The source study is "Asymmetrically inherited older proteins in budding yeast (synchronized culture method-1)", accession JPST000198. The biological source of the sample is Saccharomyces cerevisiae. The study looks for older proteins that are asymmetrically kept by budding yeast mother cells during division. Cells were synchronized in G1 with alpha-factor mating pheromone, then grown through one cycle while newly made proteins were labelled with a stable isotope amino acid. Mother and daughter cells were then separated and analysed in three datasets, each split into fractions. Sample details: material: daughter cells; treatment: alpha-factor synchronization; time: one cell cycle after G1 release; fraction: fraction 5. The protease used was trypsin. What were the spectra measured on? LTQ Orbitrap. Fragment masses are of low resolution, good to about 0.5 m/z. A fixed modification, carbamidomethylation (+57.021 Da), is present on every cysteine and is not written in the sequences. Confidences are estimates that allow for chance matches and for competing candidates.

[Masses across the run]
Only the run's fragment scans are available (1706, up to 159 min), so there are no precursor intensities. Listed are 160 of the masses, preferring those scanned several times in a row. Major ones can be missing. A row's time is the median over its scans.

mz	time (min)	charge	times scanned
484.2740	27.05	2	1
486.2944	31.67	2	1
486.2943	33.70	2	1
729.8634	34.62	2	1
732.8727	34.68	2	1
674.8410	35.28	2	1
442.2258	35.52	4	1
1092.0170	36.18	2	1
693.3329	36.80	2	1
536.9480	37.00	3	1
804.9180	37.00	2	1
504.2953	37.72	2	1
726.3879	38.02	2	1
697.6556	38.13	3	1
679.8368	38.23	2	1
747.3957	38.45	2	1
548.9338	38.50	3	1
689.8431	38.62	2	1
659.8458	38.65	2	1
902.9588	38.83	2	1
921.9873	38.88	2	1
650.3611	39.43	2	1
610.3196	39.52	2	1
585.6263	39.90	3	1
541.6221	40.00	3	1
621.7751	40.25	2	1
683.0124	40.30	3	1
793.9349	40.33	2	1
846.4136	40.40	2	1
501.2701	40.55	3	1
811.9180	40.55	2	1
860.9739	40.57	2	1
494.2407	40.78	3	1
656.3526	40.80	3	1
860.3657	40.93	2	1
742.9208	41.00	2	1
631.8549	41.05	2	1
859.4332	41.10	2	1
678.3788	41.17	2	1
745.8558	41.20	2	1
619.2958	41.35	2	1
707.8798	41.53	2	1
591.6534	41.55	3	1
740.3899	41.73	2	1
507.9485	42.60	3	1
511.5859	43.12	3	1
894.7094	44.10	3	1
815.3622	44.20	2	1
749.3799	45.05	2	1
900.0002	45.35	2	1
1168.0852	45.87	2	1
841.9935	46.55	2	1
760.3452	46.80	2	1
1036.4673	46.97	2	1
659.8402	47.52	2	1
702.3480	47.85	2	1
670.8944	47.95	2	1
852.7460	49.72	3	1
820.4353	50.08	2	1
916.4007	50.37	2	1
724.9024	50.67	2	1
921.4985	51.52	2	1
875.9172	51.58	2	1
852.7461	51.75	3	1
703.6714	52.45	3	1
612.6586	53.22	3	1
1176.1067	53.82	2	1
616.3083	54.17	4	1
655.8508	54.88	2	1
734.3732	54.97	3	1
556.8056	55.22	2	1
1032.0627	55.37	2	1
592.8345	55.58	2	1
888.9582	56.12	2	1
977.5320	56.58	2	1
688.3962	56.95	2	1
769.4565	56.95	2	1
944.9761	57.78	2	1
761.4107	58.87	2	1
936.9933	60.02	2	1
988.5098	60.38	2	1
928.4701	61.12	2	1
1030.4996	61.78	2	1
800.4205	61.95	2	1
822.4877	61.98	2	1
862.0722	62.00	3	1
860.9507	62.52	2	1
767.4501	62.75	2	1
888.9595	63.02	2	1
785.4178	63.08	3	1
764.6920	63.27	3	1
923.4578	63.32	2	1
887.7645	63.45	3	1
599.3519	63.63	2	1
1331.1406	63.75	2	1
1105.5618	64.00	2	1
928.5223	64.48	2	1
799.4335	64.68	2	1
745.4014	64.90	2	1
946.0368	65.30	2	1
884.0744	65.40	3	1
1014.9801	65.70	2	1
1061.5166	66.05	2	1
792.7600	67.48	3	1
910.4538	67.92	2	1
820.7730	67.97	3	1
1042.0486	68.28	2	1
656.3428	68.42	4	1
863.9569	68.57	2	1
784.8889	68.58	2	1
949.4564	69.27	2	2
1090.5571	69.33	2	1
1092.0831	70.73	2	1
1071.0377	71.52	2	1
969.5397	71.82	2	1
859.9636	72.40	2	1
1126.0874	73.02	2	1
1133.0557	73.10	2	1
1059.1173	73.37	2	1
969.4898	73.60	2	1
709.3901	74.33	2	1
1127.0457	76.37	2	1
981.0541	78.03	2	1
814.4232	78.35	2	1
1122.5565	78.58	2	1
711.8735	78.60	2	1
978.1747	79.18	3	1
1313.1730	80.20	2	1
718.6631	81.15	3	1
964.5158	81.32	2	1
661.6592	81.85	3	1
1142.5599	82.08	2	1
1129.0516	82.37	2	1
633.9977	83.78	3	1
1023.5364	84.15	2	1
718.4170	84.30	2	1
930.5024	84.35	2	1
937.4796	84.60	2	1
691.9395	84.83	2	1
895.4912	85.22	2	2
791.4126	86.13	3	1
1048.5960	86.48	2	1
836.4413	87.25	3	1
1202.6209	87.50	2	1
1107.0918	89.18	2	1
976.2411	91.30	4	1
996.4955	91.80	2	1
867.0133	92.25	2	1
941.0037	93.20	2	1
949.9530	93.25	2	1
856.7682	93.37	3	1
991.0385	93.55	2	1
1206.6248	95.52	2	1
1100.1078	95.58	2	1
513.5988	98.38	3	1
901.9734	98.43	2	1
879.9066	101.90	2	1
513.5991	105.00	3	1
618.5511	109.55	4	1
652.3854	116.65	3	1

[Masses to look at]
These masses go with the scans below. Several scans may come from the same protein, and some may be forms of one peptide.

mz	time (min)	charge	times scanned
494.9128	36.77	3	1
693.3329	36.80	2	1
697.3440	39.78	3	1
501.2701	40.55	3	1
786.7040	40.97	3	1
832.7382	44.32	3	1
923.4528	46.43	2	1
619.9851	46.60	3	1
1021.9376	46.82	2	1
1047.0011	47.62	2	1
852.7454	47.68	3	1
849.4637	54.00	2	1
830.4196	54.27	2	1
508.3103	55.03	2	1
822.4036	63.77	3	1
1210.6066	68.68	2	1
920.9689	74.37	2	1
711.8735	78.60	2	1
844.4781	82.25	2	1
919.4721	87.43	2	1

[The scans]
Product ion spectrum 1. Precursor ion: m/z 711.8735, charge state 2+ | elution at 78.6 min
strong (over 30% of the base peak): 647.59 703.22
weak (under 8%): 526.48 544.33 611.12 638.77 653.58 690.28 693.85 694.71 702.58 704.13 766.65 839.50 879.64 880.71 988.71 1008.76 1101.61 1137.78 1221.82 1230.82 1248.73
Assignment: EREEILSMIFR
Match probability: 0.99
Source protein: Epsin-3 (ENT3, P47160)
Fragment ions:
  647.59 y10++
  653.58 y5+
  703.22 parent-H2O++
  766.65 y6+
  879.64 y7+
  880.71 y7+ 13C
  988.71 b8+
  1008.76 y8+
  1101.61 b9+
  1137.78 y9+
  1230.82 b10-H2O+
  1248.73 b10+

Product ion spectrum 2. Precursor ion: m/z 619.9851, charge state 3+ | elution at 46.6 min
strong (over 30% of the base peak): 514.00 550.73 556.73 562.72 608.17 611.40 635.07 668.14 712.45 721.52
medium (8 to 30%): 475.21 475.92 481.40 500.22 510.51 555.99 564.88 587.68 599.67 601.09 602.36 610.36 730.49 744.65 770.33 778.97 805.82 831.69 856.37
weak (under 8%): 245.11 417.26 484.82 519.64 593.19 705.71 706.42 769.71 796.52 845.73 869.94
Assignment: GDEDPEK(+6.02)LHTLTTSFR(+6.02)
Match probability: 0.80
Close rivals: other (0.20)
Source protein: Dolichyl-phosphate-mannose--protein mannosyltransferase 2 (PMT2, P31382), if the peptide is right
Fragment ions:
  417.26 b4+
  481.40 y12+++
  484.82 y8++
  555.99 b10-H2O++
  562.72 y14+++
  564.88 b10++
  601.09 y15+++
  608.17 y10++
  721.52 y12++
  730.49 y6+
  778.97 y13++
  831.69 y7+

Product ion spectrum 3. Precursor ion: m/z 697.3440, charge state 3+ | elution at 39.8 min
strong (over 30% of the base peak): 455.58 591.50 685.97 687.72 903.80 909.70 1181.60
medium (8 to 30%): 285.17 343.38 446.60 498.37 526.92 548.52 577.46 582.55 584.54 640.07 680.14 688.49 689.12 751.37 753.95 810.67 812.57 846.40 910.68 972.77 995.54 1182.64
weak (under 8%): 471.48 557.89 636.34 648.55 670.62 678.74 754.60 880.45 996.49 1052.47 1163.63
Assignment: FHDHVDEDGEPIDIKPVK
Match probability: 0.99
Source protein: Coronin-like protein (CRN1, Q06440)
Fragment ions:
  285.17 b2+
  343.38 y3+
  455.58 y8++
  471.48 y4+
  498.37 b8++
  526.92 b9++
  548.52 y10++
  582.55 b10-H2O++
  584.54 y5+
  591.50 b10++
  636.34 b5+
  640.07 b11++
  648.55 y17+++
  670.62 y12++
  687.72 b12-H2O++
  751.37 b6+
  753.95 b13++
  810.67 b14++
  812.57 y7+
  846.40 y15++
  880.45 b7+
  903.80 y16++
  909.70 y8+
  910.68 y8+ 13C
  972.77 b17++
  995.54 b8+
  996.49 b8+ 13C
  1052.47 b9+
  1163.63 b10-H2O+
  1181.60 b10+
  1182.64 b10+ 13C

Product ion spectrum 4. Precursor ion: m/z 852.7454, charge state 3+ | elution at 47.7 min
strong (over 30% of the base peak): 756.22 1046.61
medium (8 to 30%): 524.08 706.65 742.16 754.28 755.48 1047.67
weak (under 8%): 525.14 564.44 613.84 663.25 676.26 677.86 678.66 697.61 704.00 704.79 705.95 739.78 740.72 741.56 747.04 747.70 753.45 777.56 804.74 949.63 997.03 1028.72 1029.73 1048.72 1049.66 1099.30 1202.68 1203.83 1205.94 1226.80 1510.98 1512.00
Assignment: TSVYIGTIDNEAFVGPETVDETAK
Match probability: 0.40
Close rivals: other (0.60)
Source protein: Glutathione-specific gamma-glutamylcyclotransferase (GCG1, P32656), if the peptide is right
Fragment ions:
  524.08 y10++
  697.61 b13-H2O++
  706.65 b13++
  756.22 b14++
  1046.61 y10+
  1047.67 y10+ 13C
  1205.94 b23++
  1510.98 b14+
  1512.00 b14+ 13C

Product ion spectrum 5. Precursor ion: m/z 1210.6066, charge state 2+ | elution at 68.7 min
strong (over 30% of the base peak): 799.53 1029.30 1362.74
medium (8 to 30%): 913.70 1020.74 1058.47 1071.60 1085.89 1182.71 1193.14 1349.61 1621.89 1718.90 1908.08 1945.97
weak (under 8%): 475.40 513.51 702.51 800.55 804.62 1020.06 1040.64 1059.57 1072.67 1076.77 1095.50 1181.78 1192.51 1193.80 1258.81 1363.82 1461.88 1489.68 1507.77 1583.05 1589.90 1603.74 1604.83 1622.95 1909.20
Assignment: SYIPQIEQVYQGTNPNIQEAK
Match probability: 0.99
Source protein: Helicase SEN1 (SEN1, Q00416)
Fragment ions:
  475.40 y4+
  799.53 y7+
  800.55 y7+ 13C
  913.70 y8+
  1020.06 y18-H2O++
  1029.30 y18++
  1040.64 b9-H2O+
  1058.47 b9+
  1059.57 b9+ 13C
  1071.60 y10+
  1072.67 y10+ 13C
  1076.77 y19-H2O++
  1085.89 y19++
  1181.78 y11-H2O+
  1182.71 y11-NH3+
  1349.61 b11+
  1362.74 y12+
  1363.82 y12+ 13C
  1461.88 y13+
  1489.68 b13-H2O+
  1507.77 b13+
  1589.90 y14+
  1603.74 b14-H2O+
  1621.89 b14+
  1622.95 b14+ 13C
  1718.90 y15+ or b15+
  1945.97 b17+

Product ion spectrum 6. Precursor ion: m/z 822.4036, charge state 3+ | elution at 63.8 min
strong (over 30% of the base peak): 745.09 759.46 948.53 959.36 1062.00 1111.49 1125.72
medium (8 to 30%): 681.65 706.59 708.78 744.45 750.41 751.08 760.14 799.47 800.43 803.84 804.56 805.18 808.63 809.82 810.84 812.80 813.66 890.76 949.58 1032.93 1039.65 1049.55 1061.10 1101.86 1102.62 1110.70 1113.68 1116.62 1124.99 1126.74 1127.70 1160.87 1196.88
Assignment: SEQGFHLANELLSDDKYSANVK
Match probability: 0.99
Source protein: Importin beta-like protein KAP122 (KAP122, P32767)
Fragment ions:
  681.65 y6+
  799.47 b7+
  809.82 y7+
  890.76 y16++
  959.36 y17++
  1032.93 y18++
  1039.65 y9+
  1110.70 b20++
  1113.68 b10+

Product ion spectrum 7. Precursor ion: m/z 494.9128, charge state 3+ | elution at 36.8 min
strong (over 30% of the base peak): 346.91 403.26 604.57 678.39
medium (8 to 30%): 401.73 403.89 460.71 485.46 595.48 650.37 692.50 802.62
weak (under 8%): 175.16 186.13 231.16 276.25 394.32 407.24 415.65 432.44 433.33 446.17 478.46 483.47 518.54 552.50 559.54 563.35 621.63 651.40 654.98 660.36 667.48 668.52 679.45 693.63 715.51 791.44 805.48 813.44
Assignment: FKGDDDIPYKER
Match probability: 0.99
Source protein: Something about silencing protein 10 (SAS10, Q12136)
Fragment ions:
  175.16 y1+
  276.25 b2+
  346.91 y5++
  403.26 y6++ or y10+++
  432.44 y3+
  460.71 y7++
  518.54 y8++
  563.35 b5+
  595.48 y4+
  604.57 y10++
  650.37 a6+
  654.98 b11++
  660.36 b6-H2O+
  678.39 b6+
  679.45 b6+ 13C
  692.50 y5+
  693.63 y5+ 13C
  791.44 b7+
  805.48 y6+

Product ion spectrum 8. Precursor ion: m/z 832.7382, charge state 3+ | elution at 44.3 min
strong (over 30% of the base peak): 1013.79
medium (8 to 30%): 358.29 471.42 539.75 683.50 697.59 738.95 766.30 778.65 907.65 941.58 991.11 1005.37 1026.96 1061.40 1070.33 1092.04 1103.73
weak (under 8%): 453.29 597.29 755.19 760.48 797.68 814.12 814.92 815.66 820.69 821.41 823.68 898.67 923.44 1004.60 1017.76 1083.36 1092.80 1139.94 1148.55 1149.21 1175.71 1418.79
Assignment: SLLMATNKEDSLDHGSNPDLPNK
Match probability: 0.99
Source protein: Twinfilin-1 (TWF1, P53250)
Fragment ions:
  358.29 y3+
  453.29 y4-H2O+
  471.42 y4+
  539.75 y10++
  597.29 y11++
  683.50 y6+
  697.59 y13++
  755.19 y14++
  766.30 y21+++
  778.65 b14++
  898.67 b17-H2O++
  907.65 b17++
  941.58 y9+
  991.11 y18++
  1004.60 b19-H2O++
  1013.79 b19++
  1017.76 y19-H2O++
  1026.96 y19++
  1061.40 b20-H2O++
  1070.33 b20++
  1092.04 y20++
  1103.73 b10+
  1148.55 y21++
  1418.79 b13+

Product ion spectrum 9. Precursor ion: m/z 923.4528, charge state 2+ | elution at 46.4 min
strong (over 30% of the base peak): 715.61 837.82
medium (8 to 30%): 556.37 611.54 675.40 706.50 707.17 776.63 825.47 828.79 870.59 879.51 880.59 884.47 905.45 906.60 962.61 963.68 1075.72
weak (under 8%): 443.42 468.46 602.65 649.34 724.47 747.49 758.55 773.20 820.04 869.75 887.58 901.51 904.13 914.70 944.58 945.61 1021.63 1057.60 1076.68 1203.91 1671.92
Assignment: GDEDPEKLHTLTTSFR
Match probability: 0.99
Source protein: Dolichyl-phosphate-mannose--protein mannosyltransferase 2 (PMT2, P31382)
Fragment ions:
  602.65 y10++
  611.54 y5+
  706.50 y6-H2O+ or y12-H2O++
  715.61 y12++
  724.47 y6+
  773.20 y13++
  825.47 y7+
  828.79 y14-H2O++
  837.82 y14++
  884.47 b8+
  914.70 parent-H2O++
  944.58 y8-H2O+
  945.61 y8-NH3+
  962.61 y8+
  963.68 y8+ 13C
  1021.63 b9+
  1057.60 y9-H2O+
  1075.72 y9+
  1076.68 y9+ 13C
  1203.91 y10+
  1671.92 b15+

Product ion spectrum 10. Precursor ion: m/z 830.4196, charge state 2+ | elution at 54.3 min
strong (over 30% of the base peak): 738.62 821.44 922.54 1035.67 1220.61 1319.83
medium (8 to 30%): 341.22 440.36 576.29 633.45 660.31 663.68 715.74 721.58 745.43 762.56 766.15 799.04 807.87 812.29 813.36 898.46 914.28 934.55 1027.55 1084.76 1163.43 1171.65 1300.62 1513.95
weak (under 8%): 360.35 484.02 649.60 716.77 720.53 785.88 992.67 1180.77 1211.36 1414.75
Assignment: VAGIVGQLCEGSENVK
Match probability: 0.99
Source protein: Putative pyridoxal kinase BUD17 (BUD17, P53727)
Fragment ions:
  341.22 b4+
  360.35 y3+
  440.36 b5+
  576.29 y5+
  633.45 y6+
  660.31 y12++
  720.53 b8-H2O+
  721.58 b8-NH3+
  738.62 b8+
  745.43 y7-NH3+ or y14++
  762.56 y7+
  821.44 parent-H2O++
  898.46 b9+
  922.54 y8+
  1027.55 b10+
  1035.67 y9+
  1084.76 b11+
  1163.43 y10+
  1171.65 b12+
  1220.61 y11+
  1300.62 b13+
  1319.83 y12+
  1513.95 b15+

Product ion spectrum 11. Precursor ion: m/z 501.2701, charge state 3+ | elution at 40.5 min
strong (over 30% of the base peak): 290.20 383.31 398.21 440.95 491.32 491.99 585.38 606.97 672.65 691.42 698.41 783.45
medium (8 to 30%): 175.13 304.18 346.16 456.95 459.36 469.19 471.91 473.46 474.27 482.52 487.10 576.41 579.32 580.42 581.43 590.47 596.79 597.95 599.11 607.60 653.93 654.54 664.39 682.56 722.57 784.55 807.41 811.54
Assignment: REAIDIITGKDDR
Match probability: 0.99
Source protein: Phospho-2-dehydro-3-deoxyheptonate aldolase, tyrosine-inhibited (ARO4, P32449)
Fragment ions:
  175.13 y1+
  290.20 y2+
  346.16 y6++
  456.95 b8++
  459.36 y8++
  585.38 b5+
  590.47 y5+
  597.95 b11-H2O++
  606.97 b11++
  664.39 b12++ or y12-H2O++
  691.42 y6+
  698.41 b6+
  811.54 b7+

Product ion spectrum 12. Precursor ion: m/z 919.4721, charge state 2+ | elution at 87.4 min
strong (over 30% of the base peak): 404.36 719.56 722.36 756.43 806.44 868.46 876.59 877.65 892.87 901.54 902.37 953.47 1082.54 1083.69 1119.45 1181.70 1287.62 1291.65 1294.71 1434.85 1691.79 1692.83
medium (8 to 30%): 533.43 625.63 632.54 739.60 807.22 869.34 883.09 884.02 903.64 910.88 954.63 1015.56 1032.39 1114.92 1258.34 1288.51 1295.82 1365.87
Assignment: NLNMALVEFSSVESAVK
Match probability: 0.99
Source protein: Protein JSN1 (JSN1, P47135)
Fragment ions:
  404.36 y4+
  533.43 y5+
  632.54 y6+
  719.56 y7+
  739.60 b7-NH3+
  756.43 b7+
  806.44 y8+
  953.47 y9+
  954.63 y9+ 13C
  1015.56 b9-NH3+
  1032.39 b9+
  1082.54 y10+
  1083.69 y10+ 13C
  1119.45 b10+
  1181.70 y11+
  1287.62 b12-H2O+
  1288.51 b12-H2O+ 13C
  1294.71 y12+
  1295.82 y12+ 13C
  1365.87 y13+
  1434.85 b13+
  1691.79 b16+

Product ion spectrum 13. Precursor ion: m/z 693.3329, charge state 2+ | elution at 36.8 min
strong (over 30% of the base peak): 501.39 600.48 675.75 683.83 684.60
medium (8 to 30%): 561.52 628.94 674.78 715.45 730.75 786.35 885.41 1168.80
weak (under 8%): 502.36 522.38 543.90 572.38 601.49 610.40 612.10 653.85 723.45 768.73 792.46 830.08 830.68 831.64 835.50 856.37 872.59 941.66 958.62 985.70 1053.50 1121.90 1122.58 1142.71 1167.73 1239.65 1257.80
Assignment: YTYQDDVPKEK
Match probability: 0.99
Source protein: Homoaconitase, mitochondrial (LYS4, P49367)
Fragment ions:
  501.39 y4+
  502.36 y4+ 13C
  561.52 y9++
  600.48 y5+
  601.49 y5+ 13C
  684.60 parent-H2O++
  715.45 y6+
  786.35 b6+
  885.41 b7+
  958.62 y8+
  1239.65 b10+

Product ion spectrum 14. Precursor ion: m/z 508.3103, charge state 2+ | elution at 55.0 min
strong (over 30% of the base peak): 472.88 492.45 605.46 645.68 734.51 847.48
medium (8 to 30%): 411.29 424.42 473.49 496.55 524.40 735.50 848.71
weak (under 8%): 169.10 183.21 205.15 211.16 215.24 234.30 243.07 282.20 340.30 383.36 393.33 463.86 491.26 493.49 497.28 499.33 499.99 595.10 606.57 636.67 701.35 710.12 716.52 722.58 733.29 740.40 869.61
Assignment: APIEIPLEK(+6.02)
Match probability: 0.99
Source protein: Protein SCP160 (SCP160, P06105)
Fragment ions:
  169.10 b2+
  393.33 b4-H2O+
  411.29 b4+
  424.42 y7++
  463.86 y8-H2O++
  472.88 y8++
  492.45 y4+
  493.49 y4+ 13C
  499.33 parent-H2O++
  524.40 b5+
  605.46 y5+
  606.57 y5+ 13C
  734.51 y6+
  735.50 y6+ 13C
  847.48 y7+

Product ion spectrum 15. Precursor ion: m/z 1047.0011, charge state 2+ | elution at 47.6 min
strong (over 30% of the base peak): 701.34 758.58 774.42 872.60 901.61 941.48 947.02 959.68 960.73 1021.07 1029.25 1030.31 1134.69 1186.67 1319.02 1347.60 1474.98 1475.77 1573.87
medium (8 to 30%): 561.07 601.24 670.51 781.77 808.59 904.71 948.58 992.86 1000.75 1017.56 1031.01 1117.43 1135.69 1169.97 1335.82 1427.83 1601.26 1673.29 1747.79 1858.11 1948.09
Assignment: SIGYVVQCQVSNGPEEQAK
Match probability: 0.99
Source protein: Importin beta-like protein KAP122 (KAP122, P32767)
Fragment ions:
  701.34 y6+
  758.58 y7+
  872.60 y8+
  947.02 y17++
  959.68 y9+
  960.73 y9+ 13C
  1017.56 b9-H2O+
  1134.69 b10+
  1135.69 b10+ 13C
  1186.67 y11+
  1335.82 b12+
  1474.98 y13+
  1573.87 y14+
  1747.79 b16+
  1858.11 b17-H2O+

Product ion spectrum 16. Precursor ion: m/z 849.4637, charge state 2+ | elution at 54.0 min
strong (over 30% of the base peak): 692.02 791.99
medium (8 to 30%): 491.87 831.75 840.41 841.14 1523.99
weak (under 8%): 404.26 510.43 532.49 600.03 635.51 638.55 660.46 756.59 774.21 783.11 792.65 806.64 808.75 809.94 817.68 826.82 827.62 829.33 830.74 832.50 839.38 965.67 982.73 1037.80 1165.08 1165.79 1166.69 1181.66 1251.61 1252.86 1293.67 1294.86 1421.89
Assignment: DAEIASEITIQPVRR
Match probability: 0.99
Source protein: Uroporphyrinogen decarboxylase (HEM12, P32347)
Fragment ions:
  491.87 y8++
  510.43 y4-NH3+
  600.03 y10++
  635.51 y11++
  692.02 y12++
  756.59 y13++
  791.99 y14++
  829.33 b8+
  840.41 parent-H2O++
  965.67 y8-NH3+
  982.73 y8+
  1181.66 y10-NH3+
  1523.99 b14+

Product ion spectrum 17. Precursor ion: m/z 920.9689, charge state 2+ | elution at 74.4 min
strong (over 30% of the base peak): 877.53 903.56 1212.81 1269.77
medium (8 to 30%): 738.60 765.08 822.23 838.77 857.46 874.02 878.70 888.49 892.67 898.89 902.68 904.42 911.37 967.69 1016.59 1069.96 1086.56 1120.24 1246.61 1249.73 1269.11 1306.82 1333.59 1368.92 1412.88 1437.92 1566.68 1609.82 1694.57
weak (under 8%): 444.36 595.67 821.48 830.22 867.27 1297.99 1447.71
Assignment: VVNCVGPVQEWEVLGR
Match probability: 0.99
Source protein: 2',3'-cyclic-nucleotide 3'-phosphodiesterase (CPD1, P53314)
Fragment ions:
  444.36 y4+
  765.08 y13++
  822.23 y14++
  888.49 y7+
  1016.59 y8+
  1212.81 y10+
  1269.77 y11+
  1368.92 y12+
  1609.82 b14+

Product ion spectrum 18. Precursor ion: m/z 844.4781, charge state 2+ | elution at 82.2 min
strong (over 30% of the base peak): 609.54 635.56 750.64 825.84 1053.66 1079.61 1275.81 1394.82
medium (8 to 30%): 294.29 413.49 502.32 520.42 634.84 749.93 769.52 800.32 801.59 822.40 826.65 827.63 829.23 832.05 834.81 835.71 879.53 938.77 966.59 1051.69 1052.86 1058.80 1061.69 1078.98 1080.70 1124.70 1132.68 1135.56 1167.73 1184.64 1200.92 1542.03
Assignment: R(+6.02)LPFDDESIPVLFK(+6.02)
Match probability: 0.99
Source protein: Carbon catabolite-derepressing protein kinase (SNF1, P06782)
Fragment ions:
  413.49 y3+
  502.32 b4-H2O+
  520.42 b4+
  609.54 y5+
  635.56 b5+
  750.64 b6+
  879.53 b7+
  938.77 y8+
  966.59 b8+
  1051.69 a9+
  1053.66 y9+
  1061.69 b9-H2O+
  1079.61 b9+
  1080.70 b9+ 13C
  1275.81 b11+

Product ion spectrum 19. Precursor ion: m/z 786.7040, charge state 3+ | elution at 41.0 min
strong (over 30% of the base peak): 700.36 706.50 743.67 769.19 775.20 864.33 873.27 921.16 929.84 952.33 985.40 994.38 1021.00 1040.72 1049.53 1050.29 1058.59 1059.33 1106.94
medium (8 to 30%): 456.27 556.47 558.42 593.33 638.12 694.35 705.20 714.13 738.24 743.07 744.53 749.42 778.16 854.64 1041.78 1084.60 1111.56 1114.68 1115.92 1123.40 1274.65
Assignment: IEEELGDKAVYAGENFHHGDK
Match probability: 0.99
Source protein: Enolase 2 (ENO2, P00925)
Fragment ions:
  456.27 y4+
  556.47 y10++
  593.33 y5+
  638.12 y11++
  738.24 b20+++
  749.42 y20+++
  854.64 y7+
  873.27 y16++
  929.84 y17++
  952.33 b17++
  985.40 b9+
  994.38 y18++
  1058.59 y19++
  1084.60 b10+
  1106.94 b20++
  1111.56 y10+
  1123.40 y20++
  1274.65 y11+

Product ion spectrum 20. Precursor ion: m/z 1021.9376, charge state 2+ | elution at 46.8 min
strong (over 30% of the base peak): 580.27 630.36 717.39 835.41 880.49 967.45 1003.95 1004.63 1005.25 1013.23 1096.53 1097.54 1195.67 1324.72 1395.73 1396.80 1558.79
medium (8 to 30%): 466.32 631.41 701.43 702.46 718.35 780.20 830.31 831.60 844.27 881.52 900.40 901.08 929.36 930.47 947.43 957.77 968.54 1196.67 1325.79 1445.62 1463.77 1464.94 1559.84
Assignment: ENIQYAEVESYHNMCR
Match probability: 0.99
Source protein: Probable mannosyltransferase KTR4 (KTR4, P38131)
Fragment ions:
  466.32 y3+
  580.27 y4+
  630.36 b5-H2O+
  701.43 b6-H2O+
  702.46 b6-NH3+
  717.39 y5+
  718.35 y5+ 13C
  780.20 y12++
  831.60 b7-NH3+
  844.27 y13++
  880.49 y6+
  881.52 y6+ 13C
  900.40 y14++
  930.47 b8-NH3+
  947.43 b8+
  957.77 y15++
  967.45 y7+
  968.54 y7+ 13C
  1013.23 parent-H2O++
  1096.53 y8+
  1097.54 y8+ 13C
  1195.67 y9+
  1196.67 y9+ 13C
  1324.72 y10+
  1325.79 y10+ 13C
  1395.73 y11+
  1396.80 y11+ 13C
  1463.77 b12+
  1464.94 b12+ 13C
  1558.79 y12+
  1559.84 y12+ 13C

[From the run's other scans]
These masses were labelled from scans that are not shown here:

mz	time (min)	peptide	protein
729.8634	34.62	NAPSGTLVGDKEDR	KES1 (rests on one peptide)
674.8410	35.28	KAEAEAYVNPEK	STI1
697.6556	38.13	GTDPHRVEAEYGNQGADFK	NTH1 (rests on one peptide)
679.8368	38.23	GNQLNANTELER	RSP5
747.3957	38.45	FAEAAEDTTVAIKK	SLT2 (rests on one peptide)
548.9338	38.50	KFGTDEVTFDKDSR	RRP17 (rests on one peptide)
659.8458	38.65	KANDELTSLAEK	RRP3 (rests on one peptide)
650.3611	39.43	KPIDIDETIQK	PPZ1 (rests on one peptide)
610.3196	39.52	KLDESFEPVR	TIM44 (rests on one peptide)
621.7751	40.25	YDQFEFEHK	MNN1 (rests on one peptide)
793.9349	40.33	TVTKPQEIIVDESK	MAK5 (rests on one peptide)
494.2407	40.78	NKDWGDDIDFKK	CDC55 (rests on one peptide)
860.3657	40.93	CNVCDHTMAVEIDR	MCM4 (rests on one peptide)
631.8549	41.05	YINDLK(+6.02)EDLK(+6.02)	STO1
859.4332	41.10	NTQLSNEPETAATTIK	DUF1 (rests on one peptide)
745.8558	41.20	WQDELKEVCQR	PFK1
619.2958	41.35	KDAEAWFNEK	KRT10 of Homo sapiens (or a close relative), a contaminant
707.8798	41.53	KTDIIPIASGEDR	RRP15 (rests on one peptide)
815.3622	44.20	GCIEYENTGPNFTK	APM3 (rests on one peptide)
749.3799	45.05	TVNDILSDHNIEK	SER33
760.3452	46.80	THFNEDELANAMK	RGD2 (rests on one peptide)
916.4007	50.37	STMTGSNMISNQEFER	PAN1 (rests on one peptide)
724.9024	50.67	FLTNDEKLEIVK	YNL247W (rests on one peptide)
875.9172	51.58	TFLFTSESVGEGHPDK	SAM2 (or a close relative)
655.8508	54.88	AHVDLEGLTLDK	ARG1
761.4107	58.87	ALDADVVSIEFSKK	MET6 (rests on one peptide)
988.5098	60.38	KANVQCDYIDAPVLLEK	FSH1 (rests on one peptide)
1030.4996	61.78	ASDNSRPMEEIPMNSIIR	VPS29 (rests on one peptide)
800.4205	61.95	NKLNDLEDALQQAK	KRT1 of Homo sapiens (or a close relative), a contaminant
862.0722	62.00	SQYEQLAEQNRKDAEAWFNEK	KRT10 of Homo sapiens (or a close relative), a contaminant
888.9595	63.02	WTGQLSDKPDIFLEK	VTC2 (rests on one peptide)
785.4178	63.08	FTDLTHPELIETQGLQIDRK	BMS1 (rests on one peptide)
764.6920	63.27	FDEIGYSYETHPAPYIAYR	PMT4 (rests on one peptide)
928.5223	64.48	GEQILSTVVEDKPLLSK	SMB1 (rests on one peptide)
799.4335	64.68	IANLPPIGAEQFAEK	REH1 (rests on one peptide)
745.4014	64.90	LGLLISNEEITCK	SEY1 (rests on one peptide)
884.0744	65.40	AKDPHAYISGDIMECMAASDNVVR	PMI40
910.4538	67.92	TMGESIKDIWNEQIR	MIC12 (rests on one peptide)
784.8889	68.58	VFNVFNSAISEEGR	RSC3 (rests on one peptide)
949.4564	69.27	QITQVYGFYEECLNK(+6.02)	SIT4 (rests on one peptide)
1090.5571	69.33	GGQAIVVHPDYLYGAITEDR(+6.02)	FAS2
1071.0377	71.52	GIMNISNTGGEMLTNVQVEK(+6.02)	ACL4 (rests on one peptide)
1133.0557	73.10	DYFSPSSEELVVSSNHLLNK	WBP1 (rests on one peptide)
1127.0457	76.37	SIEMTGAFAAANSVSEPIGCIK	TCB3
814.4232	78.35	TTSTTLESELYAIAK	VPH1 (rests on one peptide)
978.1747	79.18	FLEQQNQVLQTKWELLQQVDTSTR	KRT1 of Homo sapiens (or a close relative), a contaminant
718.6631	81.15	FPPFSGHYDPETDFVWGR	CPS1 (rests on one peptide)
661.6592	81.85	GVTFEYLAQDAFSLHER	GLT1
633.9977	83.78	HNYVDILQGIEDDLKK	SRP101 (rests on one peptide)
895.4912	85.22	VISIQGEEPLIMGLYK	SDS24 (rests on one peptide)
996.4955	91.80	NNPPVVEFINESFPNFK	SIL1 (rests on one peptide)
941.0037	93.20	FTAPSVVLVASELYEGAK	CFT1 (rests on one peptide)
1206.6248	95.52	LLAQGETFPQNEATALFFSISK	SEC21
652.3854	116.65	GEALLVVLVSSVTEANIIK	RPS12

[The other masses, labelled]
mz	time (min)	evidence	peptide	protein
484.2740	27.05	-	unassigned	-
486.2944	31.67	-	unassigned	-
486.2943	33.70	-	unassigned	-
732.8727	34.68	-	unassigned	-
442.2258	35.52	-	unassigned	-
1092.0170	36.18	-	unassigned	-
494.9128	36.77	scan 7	FKGDDDIPYKER	SAS10
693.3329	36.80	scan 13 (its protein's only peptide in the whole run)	YTYQDDVPKEK	LYS4 (rests on one peptide)
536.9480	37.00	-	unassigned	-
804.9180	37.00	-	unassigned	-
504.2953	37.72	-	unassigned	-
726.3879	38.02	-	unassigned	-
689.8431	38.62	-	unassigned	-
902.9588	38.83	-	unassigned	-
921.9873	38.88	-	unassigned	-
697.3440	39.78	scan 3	FHDHVDEDGEPIDIKPVK	CRN1
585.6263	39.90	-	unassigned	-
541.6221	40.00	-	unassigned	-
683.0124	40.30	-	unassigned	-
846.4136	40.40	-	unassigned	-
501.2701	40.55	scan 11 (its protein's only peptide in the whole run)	REAIDIITGKDDR	ARO4 (rests on one peptide)
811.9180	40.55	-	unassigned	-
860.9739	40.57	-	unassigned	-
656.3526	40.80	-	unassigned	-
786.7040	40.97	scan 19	IEEELGDKAVYAGENFHHGDK	ENO2
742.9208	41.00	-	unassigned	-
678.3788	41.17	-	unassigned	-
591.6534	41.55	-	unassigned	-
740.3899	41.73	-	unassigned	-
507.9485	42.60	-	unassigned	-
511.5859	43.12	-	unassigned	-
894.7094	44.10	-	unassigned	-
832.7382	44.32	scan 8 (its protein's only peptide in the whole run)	SLLMATNKEDSLDHGSNPDLPNK	TWF1 (rests on one peptide)
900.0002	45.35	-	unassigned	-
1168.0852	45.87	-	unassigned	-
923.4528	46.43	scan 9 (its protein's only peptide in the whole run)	GDEDPEKLHTLTTSFR	PMT2 (rests on one peptide)
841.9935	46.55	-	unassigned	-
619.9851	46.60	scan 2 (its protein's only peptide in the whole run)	GDEDPEK(+6.02)LHTLTTSFR(+6.02) (uncertain)	PMT2, if the peptide is right (rests on one peptide)
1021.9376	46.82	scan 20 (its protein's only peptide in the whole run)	ENIQYAEVESYHNMCR	KTR4 (rests on one peptide)
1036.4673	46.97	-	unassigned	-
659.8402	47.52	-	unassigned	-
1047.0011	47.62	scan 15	SIGYVVQCQVSNGPEEQAK	KAP122
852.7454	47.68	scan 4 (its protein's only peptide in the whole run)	TSVYIGTIDNEAFVGPETVDETAK (only a guess)	GCG1, if the peptide is right (rests on one peptide)
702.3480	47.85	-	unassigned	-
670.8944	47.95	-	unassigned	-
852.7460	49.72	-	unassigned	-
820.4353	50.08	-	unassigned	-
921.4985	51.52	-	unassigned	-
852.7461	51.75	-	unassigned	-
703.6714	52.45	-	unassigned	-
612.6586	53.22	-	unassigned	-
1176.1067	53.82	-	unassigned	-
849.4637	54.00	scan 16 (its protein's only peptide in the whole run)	DAEIASEITIQPVRR	HEM12 (rests on one peptide)
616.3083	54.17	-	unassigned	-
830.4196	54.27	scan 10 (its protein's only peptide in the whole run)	VAGIVGQLCEGSENVK	BUD17 (rests on one peptide)
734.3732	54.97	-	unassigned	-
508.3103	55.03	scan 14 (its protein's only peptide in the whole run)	APIEIPLEK(+6.02)	SCP160 (rests on one peptide)
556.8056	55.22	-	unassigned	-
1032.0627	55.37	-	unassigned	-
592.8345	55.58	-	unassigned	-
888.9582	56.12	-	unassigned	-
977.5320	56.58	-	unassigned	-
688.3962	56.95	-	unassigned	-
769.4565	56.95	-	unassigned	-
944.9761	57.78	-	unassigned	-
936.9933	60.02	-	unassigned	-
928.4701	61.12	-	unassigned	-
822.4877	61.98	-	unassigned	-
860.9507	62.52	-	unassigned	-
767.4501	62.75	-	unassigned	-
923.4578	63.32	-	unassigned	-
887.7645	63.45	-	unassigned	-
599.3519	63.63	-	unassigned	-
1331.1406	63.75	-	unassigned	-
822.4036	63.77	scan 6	SEQGFHLANELLSDDKYSANVK	KAP122
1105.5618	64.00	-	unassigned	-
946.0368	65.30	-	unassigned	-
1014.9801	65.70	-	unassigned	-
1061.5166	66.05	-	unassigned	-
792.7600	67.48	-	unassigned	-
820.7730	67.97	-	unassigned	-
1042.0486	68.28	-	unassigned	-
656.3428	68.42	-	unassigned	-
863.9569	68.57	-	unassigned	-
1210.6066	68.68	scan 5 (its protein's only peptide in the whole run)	SYIPQIEQVYQGTNPNIQEAK	SEN1 (rests on one peptide)
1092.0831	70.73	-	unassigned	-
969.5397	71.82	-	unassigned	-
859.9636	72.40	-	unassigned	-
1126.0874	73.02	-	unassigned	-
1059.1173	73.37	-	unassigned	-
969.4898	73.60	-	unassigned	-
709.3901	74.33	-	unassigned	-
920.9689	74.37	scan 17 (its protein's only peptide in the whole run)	VVNCVGPVQEWEVLGR	CPD1 (rests on one peptide)
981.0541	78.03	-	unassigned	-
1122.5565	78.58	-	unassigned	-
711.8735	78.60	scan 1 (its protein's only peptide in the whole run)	EREEILSMIFR	ENT3 (rests on one peptide)
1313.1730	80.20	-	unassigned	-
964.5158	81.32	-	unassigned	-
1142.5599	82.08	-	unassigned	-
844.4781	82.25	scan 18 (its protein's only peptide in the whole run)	R(+6.02)LPFDDESIPVLFK(+6.02)	SNF1 (rests on one peptide)
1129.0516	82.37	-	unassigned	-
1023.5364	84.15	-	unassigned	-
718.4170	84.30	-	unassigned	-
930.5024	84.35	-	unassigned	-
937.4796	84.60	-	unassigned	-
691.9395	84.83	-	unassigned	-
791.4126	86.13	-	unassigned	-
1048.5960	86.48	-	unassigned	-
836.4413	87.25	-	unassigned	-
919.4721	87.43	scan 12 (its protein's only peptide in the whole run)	NLNMALVEFSSVESAVK	JSN1 (rests on one peptide)
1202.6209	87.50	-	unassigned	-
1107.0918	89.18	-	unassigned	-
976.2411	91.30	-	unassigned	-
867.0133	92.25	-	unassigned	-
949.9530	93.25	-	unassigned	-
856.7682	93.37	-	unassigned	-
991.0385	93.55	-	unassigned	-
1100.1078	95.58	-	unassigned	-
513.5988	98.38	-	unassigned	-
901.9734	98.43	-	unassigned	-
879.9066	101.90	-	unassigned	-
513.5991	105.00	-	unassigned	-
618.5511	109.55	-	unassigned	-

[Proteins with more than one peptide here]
- Scans 6 and 15: 2 peptides of Importin beta-like protein KAP122 (KAP122, P32767). These scans cover residues 36-57 and 708-726 of its 1081 residues.